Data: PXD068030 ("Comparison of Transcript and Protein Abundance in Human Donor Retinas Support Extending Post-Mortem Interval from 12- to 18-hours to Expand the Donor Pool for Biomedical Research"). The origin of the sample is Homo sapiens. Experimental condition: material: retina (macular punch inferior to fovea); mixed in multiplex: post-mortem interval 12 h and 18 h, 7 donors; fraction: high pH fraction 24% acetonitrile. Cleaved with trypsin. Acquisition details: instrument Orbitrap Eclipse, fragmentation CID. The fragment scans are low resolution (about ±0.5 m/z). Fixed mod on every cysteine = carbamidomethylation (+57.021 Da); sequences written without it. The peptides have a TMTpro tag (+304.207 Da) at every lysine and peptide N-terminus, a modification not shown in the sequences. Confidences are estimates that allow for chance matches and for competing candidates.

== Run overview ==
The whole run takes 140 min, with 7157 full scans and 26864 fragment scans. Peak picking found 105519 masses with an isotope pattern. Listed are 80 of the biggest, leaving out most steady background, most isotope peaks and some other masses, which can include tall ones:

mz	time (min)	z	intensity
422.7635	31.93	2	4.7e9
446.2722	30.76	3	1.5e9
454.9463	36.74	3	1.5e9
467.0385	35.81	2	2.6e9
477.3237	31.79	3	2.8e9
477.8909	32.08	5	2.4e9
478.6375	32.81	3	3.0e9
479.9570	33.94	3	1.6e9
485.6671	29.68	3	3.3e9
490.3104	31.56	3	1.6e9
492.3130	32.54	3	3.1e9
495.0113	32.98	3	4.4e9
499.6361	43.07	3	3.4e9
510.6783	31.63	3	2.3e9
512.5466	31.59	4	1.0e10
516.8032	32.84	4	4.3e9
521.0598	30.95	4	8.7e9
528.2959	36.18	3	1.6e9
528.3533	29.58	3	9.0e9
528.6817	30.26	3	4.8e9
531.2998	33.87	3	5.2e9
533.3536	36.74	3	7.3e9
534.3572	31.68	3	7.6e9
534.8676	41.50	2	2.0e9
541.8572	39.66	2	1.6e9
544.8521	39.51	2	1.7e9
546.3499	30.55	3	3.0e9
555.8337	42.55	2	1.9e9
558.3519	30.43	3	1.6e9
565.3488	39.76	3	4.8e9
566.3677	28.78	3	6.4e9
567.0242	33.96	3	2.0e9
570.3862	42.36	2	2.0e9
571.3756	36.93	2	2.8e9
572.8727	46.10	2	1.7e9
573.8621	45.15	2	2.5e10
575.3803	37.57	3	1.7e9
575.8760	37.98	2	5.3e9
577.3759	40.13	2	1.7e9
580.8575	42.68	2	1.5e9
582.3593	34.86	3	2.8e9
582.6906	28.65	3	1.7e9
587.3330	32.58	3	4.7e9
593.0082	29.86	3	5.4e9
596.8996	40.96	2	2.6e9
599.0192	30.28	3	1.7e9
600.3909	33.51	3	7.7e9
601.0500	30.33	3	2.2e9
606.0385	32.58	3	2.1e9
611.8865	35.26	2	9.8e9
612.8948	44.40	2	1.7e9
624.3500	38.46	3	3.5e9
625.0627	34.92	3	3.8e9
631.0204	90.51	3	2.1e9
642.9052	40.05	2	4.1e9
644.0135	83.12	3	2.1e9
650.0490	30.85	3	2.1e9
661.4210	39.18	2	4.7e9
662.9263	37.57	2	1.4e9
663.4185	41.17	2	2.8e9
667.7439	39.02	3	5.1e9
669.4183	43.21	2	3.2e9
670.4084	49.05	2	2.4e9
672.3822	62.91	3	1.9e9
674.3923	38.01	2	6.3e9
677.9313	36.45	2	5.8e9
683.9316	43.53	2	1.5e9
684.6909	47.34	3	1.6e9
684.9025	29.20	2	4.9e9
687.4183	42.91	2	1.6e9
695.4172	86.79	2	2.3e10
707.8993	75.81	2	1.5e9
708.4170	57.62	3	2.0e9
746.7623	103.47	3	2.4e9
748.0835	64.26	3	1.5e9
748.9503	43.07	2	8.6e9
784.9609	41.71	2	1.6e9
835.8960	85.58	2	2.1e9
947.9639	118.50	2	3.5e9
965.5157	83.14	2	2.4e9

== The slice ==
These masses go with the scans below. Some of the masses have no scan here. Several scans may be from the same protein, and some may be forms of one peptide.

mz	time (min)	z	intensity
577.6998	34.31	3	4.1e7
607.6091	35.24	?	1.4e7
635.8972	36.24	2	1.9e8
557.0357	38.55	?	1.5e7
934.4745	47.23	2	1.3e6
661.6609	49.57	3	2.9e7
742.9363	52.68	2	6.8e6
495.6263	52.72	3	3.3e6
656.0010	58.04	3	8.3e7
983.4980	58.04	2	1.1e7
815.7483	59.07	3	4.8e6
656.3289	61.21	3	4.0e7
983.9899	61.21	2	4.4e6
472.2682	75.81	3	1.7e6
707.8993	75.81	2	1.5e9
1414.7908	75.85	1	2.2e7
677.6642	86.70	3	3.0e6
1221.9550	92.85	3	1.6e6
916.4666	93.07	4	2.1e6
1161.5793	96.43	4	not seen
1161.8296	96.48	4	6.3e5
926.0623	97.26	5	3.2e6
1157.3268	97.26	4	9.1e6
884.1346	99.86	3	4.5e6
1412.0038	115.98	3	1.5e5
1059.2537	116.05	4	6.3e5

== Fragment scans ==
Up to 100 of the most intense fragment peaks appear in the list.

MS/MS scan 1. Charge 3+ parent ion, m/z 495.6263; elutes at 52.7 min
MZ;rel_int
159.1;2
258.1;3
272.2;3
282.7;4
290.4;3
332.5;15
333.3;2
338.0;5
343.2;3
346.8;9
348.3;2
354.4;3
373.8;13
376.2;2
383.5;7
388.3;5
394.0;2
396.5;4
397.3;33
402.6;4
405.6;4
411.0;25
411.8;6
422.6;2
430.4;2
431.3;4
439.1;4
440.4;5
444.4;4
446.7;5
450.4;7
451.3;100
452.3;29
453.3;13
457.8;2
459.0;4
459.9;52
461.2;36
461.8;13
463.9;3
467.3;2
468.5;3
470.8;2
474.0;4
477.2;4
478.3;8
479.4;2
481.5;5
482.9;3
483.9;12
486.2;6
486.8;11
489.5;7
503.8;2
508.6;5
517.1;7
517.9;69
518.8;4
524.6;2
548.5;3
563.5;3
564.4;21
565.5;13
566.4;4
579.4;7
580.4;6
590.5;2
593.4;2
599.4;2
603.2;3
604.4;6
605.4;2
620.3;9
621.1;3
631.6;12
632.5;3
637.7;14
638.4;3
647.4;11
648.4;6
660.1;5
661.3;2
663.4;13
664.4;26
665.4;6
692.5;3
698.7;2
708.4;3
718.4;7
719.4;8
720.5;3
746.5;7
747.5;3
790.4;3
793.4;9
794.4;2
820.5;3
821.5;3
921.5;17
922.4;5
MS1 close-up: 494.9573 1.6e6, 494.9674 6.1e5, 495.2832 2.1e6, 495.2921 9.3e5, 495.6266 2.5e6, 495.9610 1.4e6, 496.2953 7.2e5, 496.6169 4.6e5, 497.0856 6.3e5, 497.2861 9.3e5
Matched peaks: y1+ = 451.3 | y2+ = 564.4 | y3+ = 692.5 | y3++ = 346.8 | y4+ = 821.5 | b3+ = 664.4 | b4+ = 793.4 | b4++ = 397.3 | b5+ = 921.5 | b6++ = 517.9 | y1+ isotope = 452.3 | b3+ isotope = 665.4 | b4+ isotope = 794.4 | b5+ isotope = 922.4
Rank 1: MEVEQLK
Confidence: near certain
Other possibilities: -
From: Guanine nucleotide-binding protein G(I)/G(S)/G(O) subunit gamma-T2 (GNGT2, O14610)

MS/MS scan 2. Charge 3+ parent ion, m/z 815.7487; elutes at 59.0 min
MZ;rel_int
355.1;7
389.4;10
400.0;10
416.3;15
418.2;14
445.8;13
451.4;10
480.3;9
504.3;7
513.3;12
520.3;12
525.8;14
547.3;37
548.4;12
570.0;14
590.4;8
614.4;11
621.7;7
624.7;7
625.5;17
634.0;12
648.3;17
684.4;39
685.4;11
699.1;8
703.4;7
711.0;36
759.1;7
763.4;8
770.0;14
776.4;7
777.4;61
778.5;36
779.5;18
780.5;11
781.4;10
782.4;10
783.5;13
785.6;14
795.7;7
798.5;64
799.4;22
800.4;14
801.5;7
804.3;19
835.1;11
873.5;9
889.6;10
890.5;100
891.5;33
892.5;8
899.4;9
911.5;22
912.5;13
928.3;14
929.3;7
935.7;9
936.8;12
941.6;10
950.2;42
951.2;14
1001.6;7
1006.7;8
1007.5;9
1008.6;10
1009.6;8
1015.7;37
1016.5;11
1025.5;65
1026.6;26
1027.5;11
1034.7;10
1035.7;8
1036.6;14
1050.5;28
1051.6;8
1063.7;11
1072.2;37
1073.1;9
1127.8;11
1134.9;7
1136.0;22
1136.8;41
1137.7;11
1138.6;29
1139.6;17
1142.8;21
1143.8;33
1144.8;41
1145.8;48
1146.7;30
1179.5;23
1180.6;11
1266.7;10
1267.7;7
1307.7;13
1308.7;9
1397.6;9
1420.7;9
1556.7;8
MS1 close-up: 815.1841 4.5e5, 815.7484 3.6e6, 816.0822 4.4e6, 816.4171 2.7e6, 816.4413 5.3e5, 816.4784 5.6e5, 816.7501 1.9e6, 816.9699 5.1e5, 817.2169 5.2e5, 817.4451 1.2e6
Matched peaks: y3+ = 416.3 | y4+ = 547.3 | y5+ = 684.4 | y6+ = 798.5 | y7+ = 911.5 | y8+ = 1025.5 | y8++ = 513.3 | y9+ = 1138.6 | y9++ = 570.0 | y10+ = 1266.7 | y10++ = 634.0 | y13++ = 835.1 | y14++ = 899.4 | b2+ = 520.3 | b3+ = 648.3 | b4+ = 777.4 | b5+ = 890.5 | b6+ = 1050.5 | b7+ = 1179.5 | b8+ = 1307.7 | b9+ = 1420.7 | b9++ = 711.0 | b13++ = 950.2 | b14++ = 1015.7 | b15++ = 1072.2 | y8-NH3+ = 1008.6 | y8-H2O++ = 504.3 | b5-NH3+ = 873.5 | b10-H2O++ = 759.1 | b14-H2O++ = 1006.7 | y4+ isotope = 548.4 | y5+ isotope = 685.4 | y6+ isotope = 799.4 | b5+ isotope = 891.5 | y7+ isotope = 912.5 | y8-NH3+ isotope = 1009.6 | y8+ isotope = 1026.6 | b6+ isotope = 1051.6 | y9+ isotope = 1139.6 | b7+ isotope = 1180.6 | y10+ isotope = 1267.7 | b8+ isotope = 1308.7
Rank 1: SQQEICEQLNINHMIQR
Confidence: near certain
Other possibilities: -
From: Ubiquitin conjugation factor E4 A (UBE4A, Q14139)

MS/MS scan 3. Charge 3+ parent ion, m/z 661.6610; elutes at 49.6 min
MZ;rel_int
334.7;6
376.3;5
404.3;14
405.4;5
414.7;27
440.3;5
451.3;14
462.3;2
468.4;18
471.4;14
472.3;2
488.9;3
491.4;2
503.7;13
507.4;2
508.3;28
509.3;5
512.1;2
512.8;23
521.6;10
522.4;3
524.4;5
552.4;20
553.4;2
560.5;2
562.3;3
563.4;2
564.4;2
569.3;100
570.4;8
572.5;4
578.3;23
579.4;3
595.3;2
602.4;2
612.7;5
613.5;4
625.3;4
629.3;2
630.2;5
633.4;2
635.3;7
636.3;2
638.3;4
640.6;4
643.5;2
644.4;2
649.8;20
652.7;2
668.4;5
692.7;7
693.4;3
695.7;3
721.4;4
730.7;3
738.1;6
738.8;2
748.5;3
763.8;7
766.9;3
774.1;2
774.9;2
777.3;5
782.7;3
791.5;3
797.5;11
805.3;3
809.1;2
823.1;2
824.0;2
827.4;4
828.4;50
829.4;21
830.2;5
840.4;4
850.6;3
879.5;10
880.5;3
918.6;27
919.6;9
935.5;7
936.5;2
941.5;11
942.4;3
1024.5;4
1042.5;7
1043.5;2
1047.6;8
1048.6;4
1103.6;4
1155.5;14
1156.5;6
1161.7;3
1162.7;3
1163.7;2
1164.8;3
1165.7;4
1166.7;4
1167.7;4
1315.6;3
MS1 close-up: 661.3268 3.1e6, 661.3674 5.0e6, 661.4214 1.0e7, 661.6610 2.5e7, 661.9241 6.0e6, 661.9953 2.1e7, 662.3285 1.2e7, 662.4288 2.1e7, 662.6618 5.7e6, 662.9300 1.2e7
Matched peaks: nothing assigned
Rank 1: unidentified

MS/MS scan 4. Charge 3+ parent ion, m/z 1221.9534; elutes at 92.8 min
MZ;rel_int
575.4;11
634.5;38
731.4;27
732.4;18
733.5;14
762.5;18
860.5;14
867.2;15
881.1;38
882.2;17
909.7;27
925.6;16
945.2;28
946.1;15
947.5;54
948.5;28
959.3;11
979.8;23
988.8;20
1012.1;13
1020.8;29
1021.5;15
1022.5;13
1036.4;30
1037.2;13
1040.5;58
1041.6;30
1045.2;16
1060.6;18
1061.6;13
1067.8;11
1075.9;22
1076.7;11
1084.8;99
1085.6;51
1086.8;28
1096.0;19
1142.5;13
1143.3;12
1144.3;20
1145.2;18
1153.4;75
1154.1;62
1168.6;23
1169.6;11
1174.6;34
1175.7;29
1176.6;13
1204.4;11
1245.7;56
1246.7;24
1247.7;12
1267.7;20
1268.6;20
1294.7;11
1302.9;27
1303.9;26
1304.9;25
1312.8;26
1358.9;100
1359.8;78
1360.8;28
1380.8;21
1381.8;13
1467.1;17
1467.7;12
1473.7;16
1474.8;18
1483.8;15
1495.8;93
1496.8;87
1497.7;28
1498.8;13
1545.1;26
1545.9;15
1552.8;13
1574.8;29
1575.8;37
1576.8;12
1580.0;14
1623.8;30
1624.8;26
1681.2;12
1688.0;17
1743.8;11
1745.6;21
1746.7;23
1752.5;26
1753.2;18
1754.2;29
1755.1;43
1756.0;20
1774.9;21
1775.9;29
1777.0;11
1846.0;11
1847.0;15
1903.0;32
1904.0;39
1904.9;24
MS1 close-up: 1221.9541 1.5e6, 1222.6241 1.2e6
Matched peaks: y5+ = 575.4 | y7+ = 731.4 | y8+ = 860.5 | y9+ = 947.5 | y10+ = 1060.6 | y12+ = 1246.7 | y14+ = 1474.8 | y15+ = 1575.8 | y17+ = 1775.9 | y18+ = 1847.0 | y20++ = 1021.5 | y22++ = 1084.8 | y23++ = 1142.5 | y26++ = 1312.8 | b3+ = 634.5 | b4+ = 762.5 | b5+ = 925.6 | b6+ = 1040.5 | b7+ = 1168.6 | b8+ = 1267.7 | b9+ = 1380.8 | b11+ = 1552.8 | b12+ = 1623.8 | b13++ = 881.1 | b14++ = 909.7 | b15++ = 945.2 | b16++ = 988.8 | b17++ = 1045.2 | b19++ = 1153.4 | b22++ = 1302.9 | b31++ = 1745.6 | b25++ or a10+ = 1467.7 | b10+ or b26++ = 1495.8 | y9+ isotope = 948.5 | b6+ isotope = 1041.6 | y10+ isotope = 1061.6 | b7+ isotope = 1169.6 | y12+ isotope = 1247.7 | b8+ isotope = 1268.6 | b9+ isotope = 1381.8 | y15+ isotope = 1576.8 | b12+ isotope = 1624.8 | y17+ isotope = 1777.0
Rank 1: SLEQYDQVLDGAHGASLTDLAN[Deamidated]LSEGVSLAER
Confidence: likely
Other possibilities: SLEQYDQVLDGAHGASLTDLANLSEGVSLAER via the M+1 peak [long shot]
From: Epidermal growth factor receptor substrate 15-like 1 (EPS15L1, Q9UBC2)

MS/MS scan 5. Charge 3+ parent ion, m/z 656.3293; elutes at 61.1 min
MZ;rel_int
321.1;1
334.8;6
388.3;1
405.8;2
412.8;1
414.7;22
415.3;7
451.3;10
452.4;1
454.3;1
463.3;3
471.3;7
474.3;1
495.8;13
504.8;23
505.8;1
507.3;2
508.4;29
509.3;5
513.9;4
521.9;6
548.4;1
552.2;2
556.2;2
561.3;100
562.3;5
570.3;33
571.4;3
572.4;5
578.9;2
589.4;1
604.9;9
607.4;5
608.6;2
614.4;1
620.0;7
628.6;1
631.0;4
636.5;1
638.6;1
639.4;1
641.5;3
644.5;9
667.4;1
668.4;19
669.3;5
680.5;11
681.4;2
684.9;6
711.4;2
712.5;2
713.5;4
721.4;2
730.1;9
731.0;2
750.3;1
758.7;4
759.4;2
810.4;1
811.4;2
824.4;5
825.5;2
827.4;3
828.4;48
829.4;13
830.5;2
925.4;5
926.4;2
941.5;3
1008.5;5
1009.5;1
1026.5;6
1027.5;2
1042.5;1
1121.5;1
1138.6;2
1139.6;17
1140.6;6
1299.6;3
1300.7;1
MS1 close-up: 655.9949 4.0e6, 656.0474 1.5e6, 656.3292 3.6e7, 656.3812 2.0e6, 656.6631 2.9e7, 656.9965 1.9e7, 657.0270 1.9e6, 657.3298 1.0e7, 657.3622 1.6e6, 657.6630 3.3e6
Matched peaks: y1+ = 451.3 | y2+ = 508.4 | y3+ = 668.4 | y3++ = 334.8 | y4+ = 828.4 | y4++ = 414.7 | y5+ = 941.5 | y5++ = 471.3 | y6++ = 521.9 | y7++ = 572.4 | b4+ = 824.4 | b5+ = 925.4 | b6+ = 1026.5 | b6++ = 513.9 | b7+ = 1139.6 | b7++ = 570.3 | b8+ = 1299.6 | b9++ = 730.1 | b6-H2O+ = 1008.5 | b6-H2O++ = 504.8 | b7-H2O++ = 561.3 | y1+ isotope = 452.4 | y2+ isotope = 509.3 | y3+ isotope = 669.3 | b4+ isotope = 825.5 | y4+ isotope = 829.4 | b5+ isotope = 926.4 | b6+ isotope = 1027.5 | b7+ isotope = 1140.6 | b8+ isotope = 1300.7
Rank 1: N[Deamidated]CMLTTICCGK
Confidence: very likely
Other possibilities: -
From: Rhodopsin (RHO, P08100)

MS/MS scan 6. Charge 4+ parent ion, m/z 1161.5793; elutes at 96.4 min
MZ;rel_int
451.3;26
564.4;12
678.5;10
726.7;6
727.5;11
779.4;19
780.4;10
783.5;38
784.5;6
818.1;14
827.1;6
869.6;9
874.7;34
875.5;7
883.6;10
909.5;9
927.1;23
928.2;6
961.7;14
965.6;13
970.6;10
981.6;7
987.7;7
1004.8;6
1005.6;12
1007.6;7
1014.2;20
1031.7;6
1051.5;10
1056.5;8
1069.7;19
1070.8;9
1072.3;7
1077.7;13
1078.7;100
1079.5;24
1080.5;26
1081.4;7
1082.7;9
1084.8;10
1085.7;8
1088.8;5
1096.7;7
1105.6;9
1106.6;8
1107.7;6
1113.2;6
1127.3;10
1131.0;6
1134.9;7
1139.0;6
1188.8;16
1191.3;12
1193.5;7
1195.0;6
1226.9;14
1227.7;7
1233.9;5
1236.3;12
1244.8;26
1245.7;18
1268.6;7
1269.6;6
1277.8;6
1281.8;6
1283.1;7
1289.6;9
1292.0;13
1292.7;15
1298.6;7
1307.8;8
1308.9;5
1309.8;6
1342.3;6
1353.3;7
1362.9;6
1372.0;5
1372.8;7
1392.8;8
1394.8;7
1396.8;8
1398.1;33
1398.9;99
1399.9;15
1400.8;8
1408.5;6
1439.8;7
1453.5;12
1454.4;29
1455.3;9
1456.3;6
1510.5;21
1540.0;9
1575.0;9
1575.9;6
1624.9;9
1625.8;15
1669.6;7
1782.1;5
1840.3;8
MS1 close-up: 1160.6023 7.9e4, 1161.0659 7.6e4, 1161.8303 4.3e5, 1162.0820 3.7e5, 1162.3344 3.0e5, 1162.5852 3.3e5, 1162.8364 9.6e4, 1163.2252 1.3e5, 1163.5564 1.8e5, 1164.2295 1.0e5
Matched peaks: y1+ = 451.3 | y2+ = 564.4 | y3+ = 678.5 | y4+ = 779.4 | y6+ = 965.6 | y7+ = 1080.5 | y8+ = 1193.5 | y9+ = 1307.8 | y10+ = 1394.8 | y12+ = 1624.9 | y13++ = 869.6 | y16++ = 1096.7 | y19++ = 1244.8 | y23++ = 1439.8 | y25++ = 1540.0 | b7+ = 1056.5 | b12++ = 783.5 | b13++ = 827.1 | b14++ = 883.6 | b15++ = 927.1 | b16++ = 970.6 | b17++ = 1014.2 | b18++ = 1078.7 | b19++ = 1127.3 | b20++ = 1191.3 | b21++ = 1226.9 | b22++ = 1292.0 | b23++ = 1372.0 | b24++ = 1453.5 | b25++ = 1510.5 | b26++ = 1575.0 | b31++ = 1840.3 | y9-H2O+ = 1289.6 | b14-H2O++ = 874.7 | b18-H2O++ = 1069.7 | y4+ isotope = 780.4 | y7+ isotope = 1081.4 | y9+ isotope = 1308.9
Rank 1: VTN[Deamidated]GEHLPADLISLSSSEPQAMCYIETSNLDGETNLK
Confidence: very likely
Other possibilities: -
From: Phospholipid-transporting ATPase IA (ATP8A1, Q9Y2Q0)

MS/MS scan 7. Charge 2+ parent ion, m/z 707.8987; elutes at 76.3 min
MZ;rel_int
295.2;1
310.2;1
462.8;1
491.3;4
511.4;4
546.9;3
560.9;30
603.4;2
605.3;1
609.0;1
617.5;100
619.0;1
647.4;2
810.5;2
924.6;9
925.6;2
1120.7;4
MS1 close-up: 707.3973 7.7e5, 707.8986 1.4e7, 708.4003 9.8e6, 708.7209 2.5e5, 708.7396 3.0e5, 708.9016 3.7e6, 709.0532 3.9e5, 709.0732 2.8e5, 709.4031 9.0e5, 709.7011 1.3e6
Matched peaks: y2+ = 295.2 | y4+ = 491.3 | y5+ = 605.3 | b4+ = 647.4 | b5+ = 810.5 | b6+ = 924.6 | b8+ = 1120.7 | b6+ isotope = 925.6
Rank 1: SAAIYNPVIY
Confidence: very likely
Other possibilities: -
From: Rhodopsin (RHO, P08100)

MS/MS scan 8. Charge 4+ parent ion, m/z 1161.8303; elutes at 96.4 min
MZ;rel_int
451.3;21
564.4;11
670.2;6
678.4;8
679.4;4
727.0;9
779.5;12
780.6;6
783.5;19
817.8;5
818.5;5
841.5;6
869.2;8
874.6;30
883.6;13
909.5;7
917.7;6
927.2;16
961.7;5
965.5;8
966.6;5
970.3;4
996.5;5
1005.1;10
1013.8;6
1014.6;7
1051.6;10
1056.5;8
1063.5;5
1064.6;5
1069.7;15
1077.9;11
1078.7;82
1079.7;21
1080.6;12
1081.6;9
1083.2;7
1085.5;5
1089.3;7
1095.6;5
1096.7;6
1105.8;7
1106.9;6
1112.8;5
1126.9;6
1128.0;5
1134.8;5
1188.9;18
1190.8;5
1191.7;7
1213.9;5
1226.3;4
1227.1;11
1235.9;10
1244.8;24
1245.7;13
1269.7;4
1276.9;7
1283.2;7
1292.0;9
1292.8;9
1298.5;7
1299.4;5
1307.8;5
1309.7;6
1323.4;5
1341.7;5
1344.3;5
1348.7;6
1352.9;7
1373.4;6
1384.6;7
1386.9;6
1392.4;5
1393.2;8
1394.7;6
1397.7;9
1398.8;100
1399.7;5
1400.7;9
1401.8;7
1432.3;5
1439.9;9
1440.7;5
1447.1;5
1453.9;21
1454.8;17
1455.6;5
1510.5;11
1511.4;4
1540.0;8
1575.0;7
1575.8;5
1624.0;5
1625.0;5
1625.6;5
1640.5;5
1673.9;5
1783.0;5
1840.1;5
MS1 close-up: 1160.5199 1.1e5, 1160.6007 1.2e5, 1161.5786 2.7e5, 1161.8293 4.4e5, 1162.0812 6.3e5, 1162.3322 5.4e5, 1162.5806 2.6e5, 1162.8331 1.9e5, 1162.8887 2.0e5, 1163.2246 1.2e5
Matched peaks: y1+ = 451.3 | y2+ = 564.4 | y3+ = 678.4 | y4+ = 779.5 | y6+ = 965.5 | y9+ = 1307.8 | y10+ = 1394.7 | y19++ = 1244.8 | y21++ = 1352.9 | y23++ = 1439.9 | y25++ = 1540.0 | b7+ = 1056.5 | b11++ = 727.0 | b12++ = 783.5 | b14++ = 883.6 | b15++ = 927.2 | b18++ = 1078.7 | b22++ = 1292.0 | b24++ = 1453.9 | b25++ = 1510.5 | b26++ = 1575.0 | b14-H2O++ = 874.6 | b18-H2O++ = 1069.7 | y3+ isotope = 679.4 | y4+ isotope = 780.6 | y6+ isotope = 966.6
Rank 1: VTN[Deamidated]GEHLPADLISLSSSEPQAMCYIETSNLDGETNLK via the M+1 peak
Confidence: very likely
Other possibilities: -
From: Phospholipid-transporting ATPase IA (ATP8A1, Q9Y2Q0)

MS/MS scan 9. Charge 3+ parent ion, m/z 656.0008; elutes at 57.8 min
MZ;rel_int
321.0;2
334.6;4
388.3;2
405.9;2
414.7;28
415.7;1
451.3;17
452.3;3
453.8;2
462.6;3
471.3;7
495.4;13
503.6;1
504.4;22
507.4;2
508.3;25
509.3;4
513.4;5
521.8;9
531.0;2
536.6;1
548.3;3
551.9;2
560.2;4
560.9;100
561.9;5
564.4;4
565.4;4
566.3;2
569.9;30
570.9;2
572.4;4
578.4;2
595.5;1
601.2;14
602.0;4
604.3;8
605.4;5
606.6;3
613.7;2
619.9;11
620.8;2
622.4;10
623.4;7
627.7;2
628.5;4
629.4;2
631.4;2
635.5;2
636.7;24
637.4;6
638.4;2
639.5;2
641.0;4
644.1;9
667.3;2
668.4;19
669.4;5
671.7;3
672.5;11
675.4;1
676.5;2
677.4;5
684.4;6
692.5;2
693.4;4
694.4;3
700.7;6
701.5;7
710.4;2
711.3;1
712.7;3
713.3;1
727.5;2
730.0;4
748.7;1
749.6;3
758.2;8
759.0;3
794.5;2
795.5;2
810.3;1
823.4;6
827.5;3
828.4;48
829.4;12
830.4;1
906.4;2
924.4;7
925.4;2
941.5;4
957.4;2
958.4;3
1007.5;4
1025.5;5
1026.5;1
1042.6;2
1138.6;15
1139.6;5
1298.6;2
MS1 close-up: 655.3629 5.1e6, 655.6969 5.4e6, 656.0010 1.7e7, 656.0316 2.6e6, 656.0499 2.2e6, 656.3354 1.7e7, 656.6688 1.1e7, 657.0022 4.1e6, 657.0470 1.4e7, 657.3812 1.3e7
Compared with scan 5, this peptide measures about 0.99 Da lighter. Shared peaks include that scan's y2+, y3+, y4+, y4++, y5+, y5++, y6++ and y7++.
Matched peaks: y1+ = 451.3 | y2+ = 508.3 | y3+ = 668.4 | y4+ = 828.4 | y4++ = 414.7 | y5+ = 941.5 | y5++ = 471.3 | y6++ = 521.8 | y7++ = 572.4 | b4+ = 823.4 | b5+ = 924.4 | b6+ = 1025.5 | b7+ = 1138.6 | b7++ = 569.9 | b8+ = 1298.6 | b9++ = 730.0 | y8-H2O++ = 619.9 | b6-H2O+ = 1007.5 | b6-H2O++ = 504.4 | b7-H2O++ = 560.9 | y1+ isotope = 452.3 | y2+ isotope = 509.3 | y3+ isotope = 669.4 | y4+ isotope = 829.4 | b5+ isotope = 925.4 | b6+ isotope = 1026.5 | b7+ isotope = 1139.6
Rank 1: NCMLTTICCGK
Confidence: near certain
Other possibilities: -
From: Rhodopsin (RHO, P08100)

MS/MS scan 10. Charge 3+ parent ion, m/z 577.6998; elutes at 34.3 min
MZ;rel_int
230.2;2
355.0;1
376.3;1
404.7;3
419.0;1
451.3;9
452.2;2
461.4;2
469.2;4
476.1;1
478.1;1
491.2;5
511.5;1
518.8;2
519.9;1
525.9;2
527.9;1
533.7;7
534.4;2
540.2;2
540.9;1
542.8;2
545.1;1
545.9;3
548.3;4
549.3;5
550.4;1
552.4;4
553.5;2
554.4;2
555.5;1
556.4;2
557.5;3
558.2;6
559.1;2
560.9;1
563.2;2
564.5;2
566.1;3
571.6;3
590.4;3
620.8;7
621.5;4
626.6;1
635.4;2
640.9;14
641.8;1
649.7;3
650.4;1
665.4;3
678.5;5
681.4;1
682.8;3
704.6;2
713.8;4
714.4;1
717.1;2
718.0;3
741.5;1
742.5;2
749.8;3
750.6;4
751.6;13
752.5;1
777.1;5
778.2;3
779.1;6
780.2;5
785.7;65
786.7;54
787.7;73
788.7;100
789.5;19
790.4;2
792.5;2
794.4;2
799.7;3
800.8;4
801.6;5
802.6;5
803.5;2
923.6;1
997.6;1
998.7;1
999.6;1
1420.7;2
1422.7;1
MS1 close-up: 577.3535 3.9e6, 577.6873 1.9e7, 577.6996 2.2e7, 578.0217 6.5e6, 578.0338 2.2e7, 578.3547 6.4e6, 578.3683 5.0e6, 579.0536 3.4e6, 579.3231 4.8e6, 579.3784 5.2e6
Matched peaks: y1+ = 451.3 | y2+ = 552.4 | y3+ = 665.4 | y6++ = 678.5 | b2++ = 404.7 | b5++ = 590.4 | b6++ = 640.9 | y1+ isotope = 452.2 | y2+ isotope = 553.5
Rank 1: AKEEITK
Confidence: very likely
Other possibilities: -
From: Ubiquitin conjugation factor E4 A (UBE4A, Q14139)

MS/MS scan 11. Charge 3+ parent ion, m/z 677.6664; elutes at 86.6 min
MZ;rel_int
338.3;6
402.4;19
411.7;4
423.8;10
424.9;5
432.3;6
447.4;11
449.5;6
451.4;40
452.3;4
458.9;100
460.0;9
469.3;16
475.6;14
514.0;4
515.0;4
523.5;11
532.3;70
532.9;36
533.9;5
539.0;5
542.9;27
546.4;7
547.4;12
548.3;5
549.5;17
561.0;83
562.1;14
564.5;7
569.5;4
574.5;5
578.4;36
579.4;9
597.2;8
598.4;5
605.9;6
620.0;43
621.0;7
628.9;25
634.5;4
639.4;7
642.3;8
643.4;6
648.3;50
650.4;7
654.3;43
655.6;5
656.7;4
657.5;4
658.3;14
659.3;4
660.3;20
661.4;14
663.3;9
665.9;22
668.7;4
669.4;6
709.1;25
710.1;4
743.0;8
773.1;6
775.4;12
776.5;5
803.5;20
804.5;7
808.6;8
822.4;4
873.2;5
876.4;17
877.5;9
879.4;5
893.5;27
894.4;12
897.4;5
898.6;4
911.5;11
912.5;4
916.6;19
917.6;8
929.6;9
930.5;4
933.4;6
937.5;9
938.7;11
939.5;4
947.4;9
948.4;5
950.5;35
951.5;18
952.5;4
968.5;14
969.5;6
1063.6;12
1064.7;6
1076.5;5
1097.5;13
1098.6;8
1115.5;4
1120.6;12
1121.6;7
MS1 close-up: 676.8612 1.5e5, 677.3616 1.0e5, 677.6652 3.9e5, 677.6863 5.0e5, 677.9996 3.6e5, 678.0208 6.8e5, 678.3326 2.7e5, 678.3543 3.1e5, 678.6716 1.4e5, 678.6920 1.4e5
Matched peaks: y3+ = 432.3 | y4+ = 547.4 | y6+ = 775.4 | y7+ = 876.4 | y8+ = 947.4 | y11++ = 663.3 | b7+ = 937.5 | b8++ = 542.9 | b9++ = 578.4 | b10++ = 628.9 | b12++ = 743.0 | b15++ = 938.7 | y5-H2O+ = 658.3 | b10-H2O++ = 620.0 | y4+ isotope = 548.3 | y5-H2O+ isotope = 659.3 | y6+ isotope = 776.5 | y7+ isotope = 877.5 | y8+ isotope = 948.4
Rank 1: SGIGSCAFATVEDYLH
Confidence: very likely
Other possibilities: -
From: Ran-binding protein 9 (RANBP9, Q96S59)

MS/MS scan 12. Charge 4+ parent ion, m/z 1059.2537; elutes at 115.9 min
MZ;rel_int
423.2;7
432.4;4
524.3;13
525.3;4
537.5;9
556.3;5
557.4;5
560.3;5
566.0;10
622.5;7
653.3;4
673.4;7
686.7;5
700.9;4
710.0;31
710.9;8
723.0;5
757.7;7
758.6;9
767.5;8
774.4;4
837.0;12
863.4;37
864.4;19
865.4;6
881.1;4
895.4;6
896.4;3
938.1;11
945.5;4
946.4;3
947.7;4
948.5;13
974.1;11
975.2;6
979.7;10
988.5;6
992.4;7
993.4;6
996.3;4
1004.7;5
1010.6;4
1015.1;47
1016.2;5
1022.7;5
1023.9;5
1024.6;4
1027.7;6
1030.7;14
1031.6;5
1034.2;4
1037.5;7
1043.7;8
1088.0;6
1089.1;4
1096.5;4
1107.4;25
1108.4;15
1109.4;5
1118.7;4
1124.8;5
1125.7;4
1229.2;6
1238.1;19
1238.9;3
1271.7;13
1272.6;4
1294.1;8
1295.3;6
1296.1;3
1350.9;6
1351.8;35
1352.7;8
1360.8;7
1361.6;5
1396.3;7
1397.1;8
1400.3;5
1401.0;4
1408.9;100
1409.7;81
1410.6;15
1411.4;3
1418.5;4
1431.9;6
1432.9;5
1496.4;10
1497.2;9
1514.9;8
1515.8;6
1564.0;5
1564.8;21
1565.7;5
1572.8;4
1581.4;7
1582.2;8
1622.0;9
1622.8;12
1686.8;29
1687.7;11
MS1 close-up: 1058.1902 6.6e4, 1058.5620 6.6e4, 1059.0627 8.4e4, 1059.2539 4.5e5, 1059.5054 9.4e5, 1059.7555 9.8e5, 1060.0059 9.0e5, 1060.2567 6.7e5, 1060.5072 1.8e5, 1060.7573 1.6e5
Matched peaks: y4+ = 423.2 | y5+ = 524.3 | y6+ = 653.3 | y8+ = 863.4 | y9+ = 992.4 | y10+ = 1107.4 | y13+ = 1418.5 | y13++ = 710.0 | y19++ = 1088.0 | y26++ = 1496.4 | b3+ = 560.3 | b4+ = 673.4 | b5+ = 774.4 | b7+ = 945.5 | b8++ = 537.5 | b9++ = 566.0 | b16++ = 974.1 | b17++ = 1030.7 | b23++ = 1408.9 | b27++ = 1622.0 | b28++ = 1686.8 | b13+ or b25++ = 1514.9 | y5+ isotope = 525.3 | y8+ isotope = 864.4 | y10+ isotope = 1108.4
Rank 1: ALALTGNQGIEAAMDWLMEHEDDPDVDEPLETPLGH
Confidence: near certain
Other possibilities: -
From: UBX domain-containing protein 1 (UBXN1, Q04323)

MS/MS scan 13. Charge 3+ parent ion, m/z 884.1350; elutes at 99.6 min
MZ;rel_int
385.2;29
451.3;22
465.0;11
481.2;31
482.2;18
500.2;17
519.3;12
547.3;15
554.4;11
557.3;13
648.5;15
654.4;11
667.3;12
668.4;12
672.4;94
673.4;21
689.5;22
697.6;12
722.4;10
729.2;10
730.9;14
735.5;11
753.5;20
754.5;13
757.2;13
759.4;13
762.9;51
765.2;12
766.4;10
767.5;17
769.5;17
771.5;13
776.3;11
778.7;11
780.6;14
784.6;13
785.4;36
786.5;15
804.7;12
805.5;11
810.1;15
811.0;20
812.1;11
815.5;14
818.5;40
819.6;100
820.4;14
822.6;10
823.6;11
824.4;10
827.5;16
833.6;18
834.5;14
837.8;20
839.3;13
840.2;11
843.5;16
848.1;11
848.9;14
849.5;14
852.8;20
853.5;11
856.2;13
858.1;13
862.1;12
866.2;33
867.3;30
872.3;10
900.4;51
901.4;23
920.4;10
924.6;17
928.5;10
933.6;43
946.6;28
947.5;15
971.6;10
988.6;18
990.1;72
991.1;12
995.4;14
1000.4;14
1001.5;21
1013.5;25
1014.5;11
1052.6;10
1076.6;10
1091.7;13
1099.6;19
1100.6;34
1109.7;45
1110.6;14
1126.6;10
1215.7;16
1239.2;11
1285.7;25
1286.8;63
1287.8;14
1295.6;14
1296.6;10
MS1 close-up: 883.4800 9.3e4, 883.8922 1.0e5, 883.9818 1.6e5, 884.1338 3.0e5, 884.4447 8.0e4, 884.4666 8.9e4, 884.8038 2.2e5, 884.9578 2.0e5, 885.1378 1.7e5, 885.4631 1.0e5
Matched peaks: y3+ = 385.2 | y4+ = 500.2 | y5+ = 557.3 | y6+ = 672.4 | y7+ = 785.4 | y8+ = 900.4 | y9+ = 1013.5 | y10+ = 1126.6 | y14++ = 771.5 | b2+ = 519.3 | b4+ = 689.5 | b6+ = 833.6 | b7+ = 946.6 | b8+ = 1109.7 | b12++ = 762.9 | b13++ = 819.6 | b15++ = 933.6 | b16++ = 990.1 | y7-H2O+ = 767.5 | b6-H2O+ = 815.5 | b8-H2O+ = 1091.7 | y6+ isotope = 673.4 | y7+ isotope = 786.5 | y8+ isotope = 901.4 | b7+ isotope = 947.5 | y9+ isotope = 1014.5 | b8+ isotope = 1110.6
Rank 1: TLGLGSLYGENDLLDLDGDPLR
Confidence: near certain
Other possibilities: -
From: Rho guanine nucleotide exchange factor 11 (ARHGEF11, O15085)

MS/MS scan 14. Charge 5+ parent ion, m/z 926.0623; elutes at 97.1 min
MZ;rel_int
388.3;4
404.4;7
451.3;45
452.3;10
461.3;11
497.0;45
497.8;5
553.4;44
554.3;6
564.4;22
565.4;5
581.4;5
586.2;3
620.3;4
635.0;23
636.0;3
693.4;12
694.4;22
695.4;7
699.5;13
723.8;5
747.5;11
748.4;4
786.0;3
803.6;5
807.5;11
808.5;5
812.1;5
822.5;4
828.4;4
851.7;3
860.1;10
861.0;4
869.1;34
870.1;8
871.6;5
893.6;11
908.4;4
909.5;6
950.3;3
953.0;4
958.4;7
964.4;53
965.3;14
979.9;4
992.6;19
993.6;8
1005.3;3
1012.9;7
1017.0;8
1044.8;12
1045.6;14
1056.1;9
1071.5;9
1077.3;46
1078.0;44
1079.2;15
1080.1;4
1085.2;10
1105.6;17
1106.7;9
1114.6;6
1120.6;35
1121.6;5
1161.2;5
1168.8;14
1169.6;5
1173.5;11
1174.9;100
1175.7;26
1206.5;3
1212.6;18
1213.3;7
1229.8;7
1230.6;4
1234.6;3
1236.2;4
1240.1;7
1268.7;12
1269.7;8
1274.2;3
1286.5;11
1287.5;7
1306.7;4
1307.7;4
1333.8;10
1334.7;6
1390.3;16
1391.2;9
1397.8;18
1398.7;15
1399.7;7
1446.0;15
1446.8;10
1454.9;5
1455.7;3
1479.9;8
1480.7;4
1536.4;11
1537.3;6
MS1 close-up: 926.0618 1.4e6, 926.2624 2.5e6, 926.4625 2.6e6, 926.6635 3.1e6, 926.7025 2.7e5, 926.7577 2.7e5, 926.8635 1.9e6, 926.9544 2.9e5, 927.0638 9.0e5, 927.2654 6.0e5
Matched peaks: y1+ = 451.3 | y2+ = 564.4 | y3+ = 693.4 | y4+ = 822.5 | y5+ = 909.5 | y12++ = 869.1 | y13++ = 1085.2 | y21+++ = 1077.3 | y22+++ = 1120.6 | y23+++ = 1174.9 | y24+++ = 1212.6 | b2+ = 581.4 | b3+ = 694.4 | b4+ = 807.5 | b6+ = 992.6 | b6++ = 497.0 | b7+ = 1105.6 | b8+ = 1268.7 | b8++ = 635.0 | b9+ = 1397.8 | b9++ = 699.5 | b18++ = 1446.0 | a2+ = 553.4 | y2+ isotope = 565.4 | b3+ isotope = 695.4 | b4+ isotope = 808.5 | b6+ isotope = 993.6 | b7+ isotope = 1106.7 | b8+ isotope = 1269.7 | b9+ isotope = 1398.7
Rank 1: FEIINAIYEPTEEECEWKPDEEDEISEELK
Confidence: near certain
Other possibilities: -
From: Nucleosome assembly protein 1-like 1 (NAP1L1, P55209)

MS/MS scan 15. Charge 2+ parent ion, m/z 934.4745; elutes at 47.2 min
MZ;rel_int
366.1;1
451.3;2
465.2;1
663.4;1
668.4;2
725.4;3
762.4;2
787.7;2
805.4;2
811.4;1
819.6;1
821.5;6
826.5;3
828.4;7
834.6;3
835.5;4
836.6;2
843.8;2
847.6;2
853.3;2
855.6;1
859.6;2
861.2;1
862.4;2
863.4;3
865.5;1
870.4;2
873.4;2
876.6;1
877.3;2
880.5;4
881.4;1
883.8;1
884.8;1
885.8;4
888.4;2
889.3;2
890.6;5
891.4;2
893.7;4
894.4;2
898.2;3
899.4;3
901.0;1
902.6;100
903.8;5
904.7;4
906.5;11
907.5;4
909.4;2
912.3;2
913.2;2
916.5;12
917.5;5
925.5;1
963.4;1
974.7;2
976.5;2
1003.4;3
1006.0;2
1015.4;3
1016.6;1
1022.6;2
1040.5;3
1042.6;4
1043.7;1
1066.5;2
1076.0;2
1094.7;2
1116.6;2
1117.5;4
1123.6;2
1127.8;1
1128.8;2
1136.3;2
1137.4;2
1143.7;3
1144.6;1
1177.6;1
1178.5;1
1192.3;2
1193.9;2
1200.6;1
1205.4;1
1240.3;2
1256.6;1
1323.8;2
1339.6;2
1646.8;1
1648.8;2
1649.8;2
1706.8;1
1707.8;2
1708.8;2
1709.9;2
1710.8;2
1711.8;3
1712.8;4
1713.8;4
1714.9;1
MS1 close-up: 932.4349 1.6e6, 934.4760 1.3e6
Against scan 9, this peptide measures about 98.05 Da lighter. Recurring here: scan 9's y1+, y3+ and y4+. Shifted by that mass: that scan's b4+ to 725.4 (b3+ here), b5+ to 826.5 (b4+ here), b7+ to 1040.5 (b6+ here).
Matched peaks: y1+ = 451.3 | y3+ = 668.4 | y4+ = 828.4 | y6+ = 1042.6 | y7+ = 1143.7 | b3+ = 725.4 | b4+ = 826.5 | b6+ = 1040.5 | b6-H2O+ = 1022.6 | y6+ isotope = 1043.7 | y7+ isotope = 1144.6
Rank 1: CM[Oxidation]LTTICCGK
Confidence: likely
Other possibilities: -
From: Rhodopsin (RHO, P08100), if the peptide is right

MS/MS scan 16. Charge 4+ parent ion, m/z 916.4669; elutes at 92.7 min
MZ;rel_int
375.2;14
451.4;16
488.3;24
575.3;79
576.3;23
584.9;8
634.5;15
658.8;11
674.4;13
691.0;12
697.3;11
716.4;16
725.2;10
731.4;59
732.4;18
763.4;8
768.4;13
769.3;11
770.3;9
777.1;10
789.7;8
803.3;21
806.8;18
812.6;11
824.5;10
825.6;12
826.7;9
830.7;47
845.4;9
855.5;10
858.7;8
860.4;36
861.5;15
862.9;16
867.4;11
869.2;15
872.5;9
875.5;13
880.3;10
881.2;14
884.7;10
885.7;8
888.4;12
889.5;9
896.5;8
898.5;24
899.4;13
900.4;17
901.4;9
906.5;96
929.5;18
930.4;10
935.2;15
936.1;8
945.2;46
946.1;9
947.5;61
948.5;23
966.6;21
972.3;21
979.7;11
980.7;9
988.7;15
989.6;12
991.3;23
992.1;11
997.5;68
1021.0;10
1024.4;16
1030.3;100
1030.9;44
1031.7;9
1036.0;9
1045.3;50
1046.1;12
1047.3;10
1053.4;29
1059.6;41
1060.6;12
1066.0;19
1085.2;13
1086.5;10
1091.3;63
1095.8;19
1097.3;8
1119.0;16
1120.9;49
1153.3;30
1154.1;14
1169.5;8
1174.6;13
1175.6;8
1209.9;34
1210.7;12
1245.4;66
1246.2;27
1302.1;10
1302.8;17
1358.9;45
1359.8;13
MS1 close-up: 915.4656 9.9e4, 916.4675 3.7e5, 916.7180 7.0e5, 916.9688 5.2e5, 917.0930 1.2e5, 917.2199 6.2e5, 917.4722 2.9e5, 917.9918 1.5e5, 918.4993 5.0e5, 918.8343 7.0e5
Matched peaks: y3+ = 375.2 | y4+ = 488.3 | y5+ = 575.3 | y6+ = 674.4 | y7+ = 731.4 | y8+ = 860.4 | y9+ = 947.5 | y10+ = 1060.6 | y11+ = 1174.6 | y17++ = 888.4 | y31+++ = 1091.3 | b15++ = 945.2 | b16++ = 988.7 | b17++ = 1045.3 | b18++ = 1095.8 | b19++ = 1153.3 | b20++ = 1209.9 | b21++ = 1245.4 | b22++ = 1302.1 | b23++ = 1358.9 | y9-H2O+ = 929.5 | y5+ isotope = 576.3 | y7+ isotope = 732.4 | y8+ isotope = 861.5 | y9+ isotope = 948.5 | y11+ isotope = 1175.6
Rank 1: SLEQYDQVLDGAHGASLTDLANLSEGVSLAER
Confidence: near certain
Other possibilities: -
From: Epidermal growth factor receptor substrate 15-like 1 (EPS15L1, Q9UBC2)

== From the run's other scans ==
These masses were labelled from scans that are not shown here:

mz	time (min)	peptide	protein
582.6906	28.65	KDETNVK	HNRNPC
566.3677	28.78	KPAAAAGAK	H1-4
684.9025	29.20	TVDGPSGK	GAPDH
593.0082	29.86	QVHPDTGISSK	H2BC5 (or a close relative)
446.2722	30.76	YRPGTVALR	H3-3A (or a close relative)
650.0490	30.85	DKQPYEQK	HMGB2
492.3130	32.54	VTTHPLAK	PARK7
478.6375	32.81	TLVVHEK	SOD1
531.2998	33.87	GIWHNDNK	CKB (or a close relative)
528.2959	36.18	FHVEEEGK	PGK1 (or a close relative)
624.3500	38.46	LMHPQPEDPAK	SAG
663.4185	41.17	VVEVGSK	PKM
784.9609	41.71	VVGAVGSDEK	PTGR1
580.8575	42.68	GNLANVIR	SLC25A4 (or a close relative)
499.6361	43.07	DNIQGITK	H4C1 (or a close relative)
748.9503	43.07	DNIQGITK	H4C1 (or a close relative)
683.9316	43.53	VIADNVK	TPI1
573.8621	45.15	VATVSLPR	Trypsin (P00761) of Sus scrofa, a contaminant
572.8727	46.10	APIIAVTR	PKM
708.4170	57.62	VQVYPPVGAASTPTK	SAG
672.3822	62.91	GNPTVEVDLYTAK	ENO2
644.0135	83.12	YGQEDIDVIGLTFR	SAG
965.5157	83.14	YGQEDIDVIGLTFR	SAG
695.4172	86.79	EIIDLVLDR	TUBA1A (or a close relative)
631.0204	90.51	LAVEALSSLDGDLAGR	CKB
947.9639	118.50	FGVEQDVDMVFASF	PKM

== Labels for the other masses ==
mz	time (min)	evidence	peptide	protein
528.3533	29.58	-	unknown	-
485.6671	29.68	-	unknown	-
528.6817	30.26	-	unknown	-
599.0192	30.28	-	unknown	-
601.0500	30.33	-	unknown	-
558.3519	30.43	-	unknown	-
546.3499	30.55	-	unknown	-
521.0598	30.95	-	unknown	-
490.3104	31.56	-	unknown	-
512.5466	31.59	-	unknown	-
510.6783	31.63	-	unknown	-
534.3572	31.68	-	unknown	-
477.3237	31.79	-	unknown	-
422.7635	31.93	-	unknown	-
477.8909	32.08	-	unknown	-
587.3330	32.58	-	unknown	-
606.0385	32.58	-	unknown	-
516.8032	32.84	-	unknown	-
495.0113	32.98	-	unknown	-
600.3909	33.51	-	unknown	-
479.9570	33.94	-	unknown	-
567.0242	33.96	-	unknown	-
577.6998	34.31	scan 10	AKEEITK	UBE4A
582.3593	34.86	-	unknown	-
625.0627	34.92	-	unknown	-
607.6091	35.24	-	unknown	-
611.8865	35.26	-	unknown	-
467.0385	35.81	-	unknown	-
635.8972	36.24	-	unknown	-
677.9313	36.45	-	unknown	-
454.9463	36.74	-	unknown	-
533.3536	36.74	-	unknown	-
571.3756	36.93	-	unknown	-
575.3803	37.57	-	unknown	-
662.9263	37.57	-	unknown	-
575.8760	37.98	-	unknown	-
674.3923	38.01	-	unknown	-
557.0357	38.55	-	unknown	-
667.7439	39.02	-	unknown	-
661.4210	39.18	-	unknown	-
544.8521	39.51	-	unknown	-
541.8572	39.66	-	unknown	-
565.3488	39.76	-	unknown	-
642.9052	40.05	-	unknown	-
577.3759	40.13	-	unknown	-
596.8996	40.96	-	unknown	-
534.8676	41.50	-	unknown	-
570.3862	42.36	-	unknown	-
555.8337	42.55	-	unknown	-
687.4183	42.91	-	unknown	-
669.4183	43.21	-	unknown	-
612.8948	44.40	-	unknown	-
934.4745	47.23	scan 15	CM[Oxidation]LTTICCGK (uncertain)	RHO, if the peptide is right
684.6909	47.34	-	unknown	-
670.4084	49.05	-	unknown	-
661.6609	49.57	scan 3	unknown	-
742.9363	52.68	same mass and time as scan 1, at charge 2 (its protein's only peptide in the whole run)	MEVEQLK	GNGT2 (rests on one peptide)
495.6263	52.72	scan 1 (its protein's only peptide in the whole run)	MEVEQLK	GNGT2 (rests on one peptide)
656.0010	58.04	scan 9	NCMLTTICCGK	RHO
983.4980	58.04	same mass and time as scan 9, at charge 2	NCMLTTICCGK	RHO
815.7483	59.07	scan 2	SQQEICEQLNINHMIQR	UBE4A
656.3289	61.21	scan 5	N[Deamidated]CMLTTICCGK	RHO
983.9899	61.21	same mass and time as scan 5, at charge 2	N[Deamidated]CMLTTICCGK	RHO
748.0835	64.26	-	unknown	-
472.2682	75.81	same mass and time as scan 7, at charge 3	SAAIYNPVIY	RHO
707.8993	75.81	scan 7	SAAIYNPVIY	RHO
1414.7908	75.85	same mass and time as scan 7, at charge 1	SAAIYNPVIY	RHO
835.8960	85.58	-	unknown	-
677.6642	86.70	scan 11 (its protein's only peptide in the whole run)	SGIGSCAFATVEDYLH	RANBP9 (rests on one peptide)
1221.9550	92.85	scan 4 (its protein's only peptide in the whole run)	SLEQYDQVLDGAHGASLTDLAN[Deamidated]LSEGVSLAER (modification uncertain)	EPS15L1 (rests on one peptide)
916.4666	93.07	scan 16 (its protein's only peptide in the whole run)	SLEQYDQVLDGAHGASLTDLANLSEGVSLAER	EPS15L1 (rests on one peptide)
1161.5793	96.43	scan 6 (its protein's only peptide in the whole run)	VTN[Deamidated]GEHLPADLISLSSSEPQAMCYIETSNLDGETNLK	ATP8A1 (rests on one peptide)
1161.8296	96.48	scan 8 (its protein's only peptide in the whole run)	VTN[Deamidated]GEHLPADLISLSSSEPQAMCYIETSNLDGETNLK via the M+1 peak	ATP8A1 (rests on one peptide)
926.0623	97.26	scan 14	FEIINAIYEPTEEECEWKPDEEDEISEELK	NAP1L1
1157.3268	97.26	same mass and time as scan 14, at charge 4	FEIINAIYEPTEEECEWKPDEEDEISEELK	NAP1L1
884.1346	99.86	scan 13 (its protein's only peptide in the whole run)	TLGLGSLYGENDLLDLDGDPLR	ARHGEF11 (rests on one peptide)
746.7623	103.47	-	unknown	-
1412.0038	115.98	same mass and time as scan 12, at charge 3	ALALTGNQGIEAAMDWLMEHEDDPDVDEPLETPLGH	UBXN1
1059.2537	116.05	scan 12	ALALTGNQGIEAAMDWLMEHEDDPDVDEPLETPLGH	UBXN1

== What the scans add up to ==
- Scans 2 and 10: 2 peptides of Ubiquitin conjugation factor E4 A (UBE4A, Q14139). These scans cover residues 74-90 and 184-190 of its 1066 residues.
- Scans 5, 7 and 9: 2 peptides of Rhodopsin (RHO, P08100). These scans cover residues 297-306 and 315-325 of its 348 residues. Scan 15 may belong here too.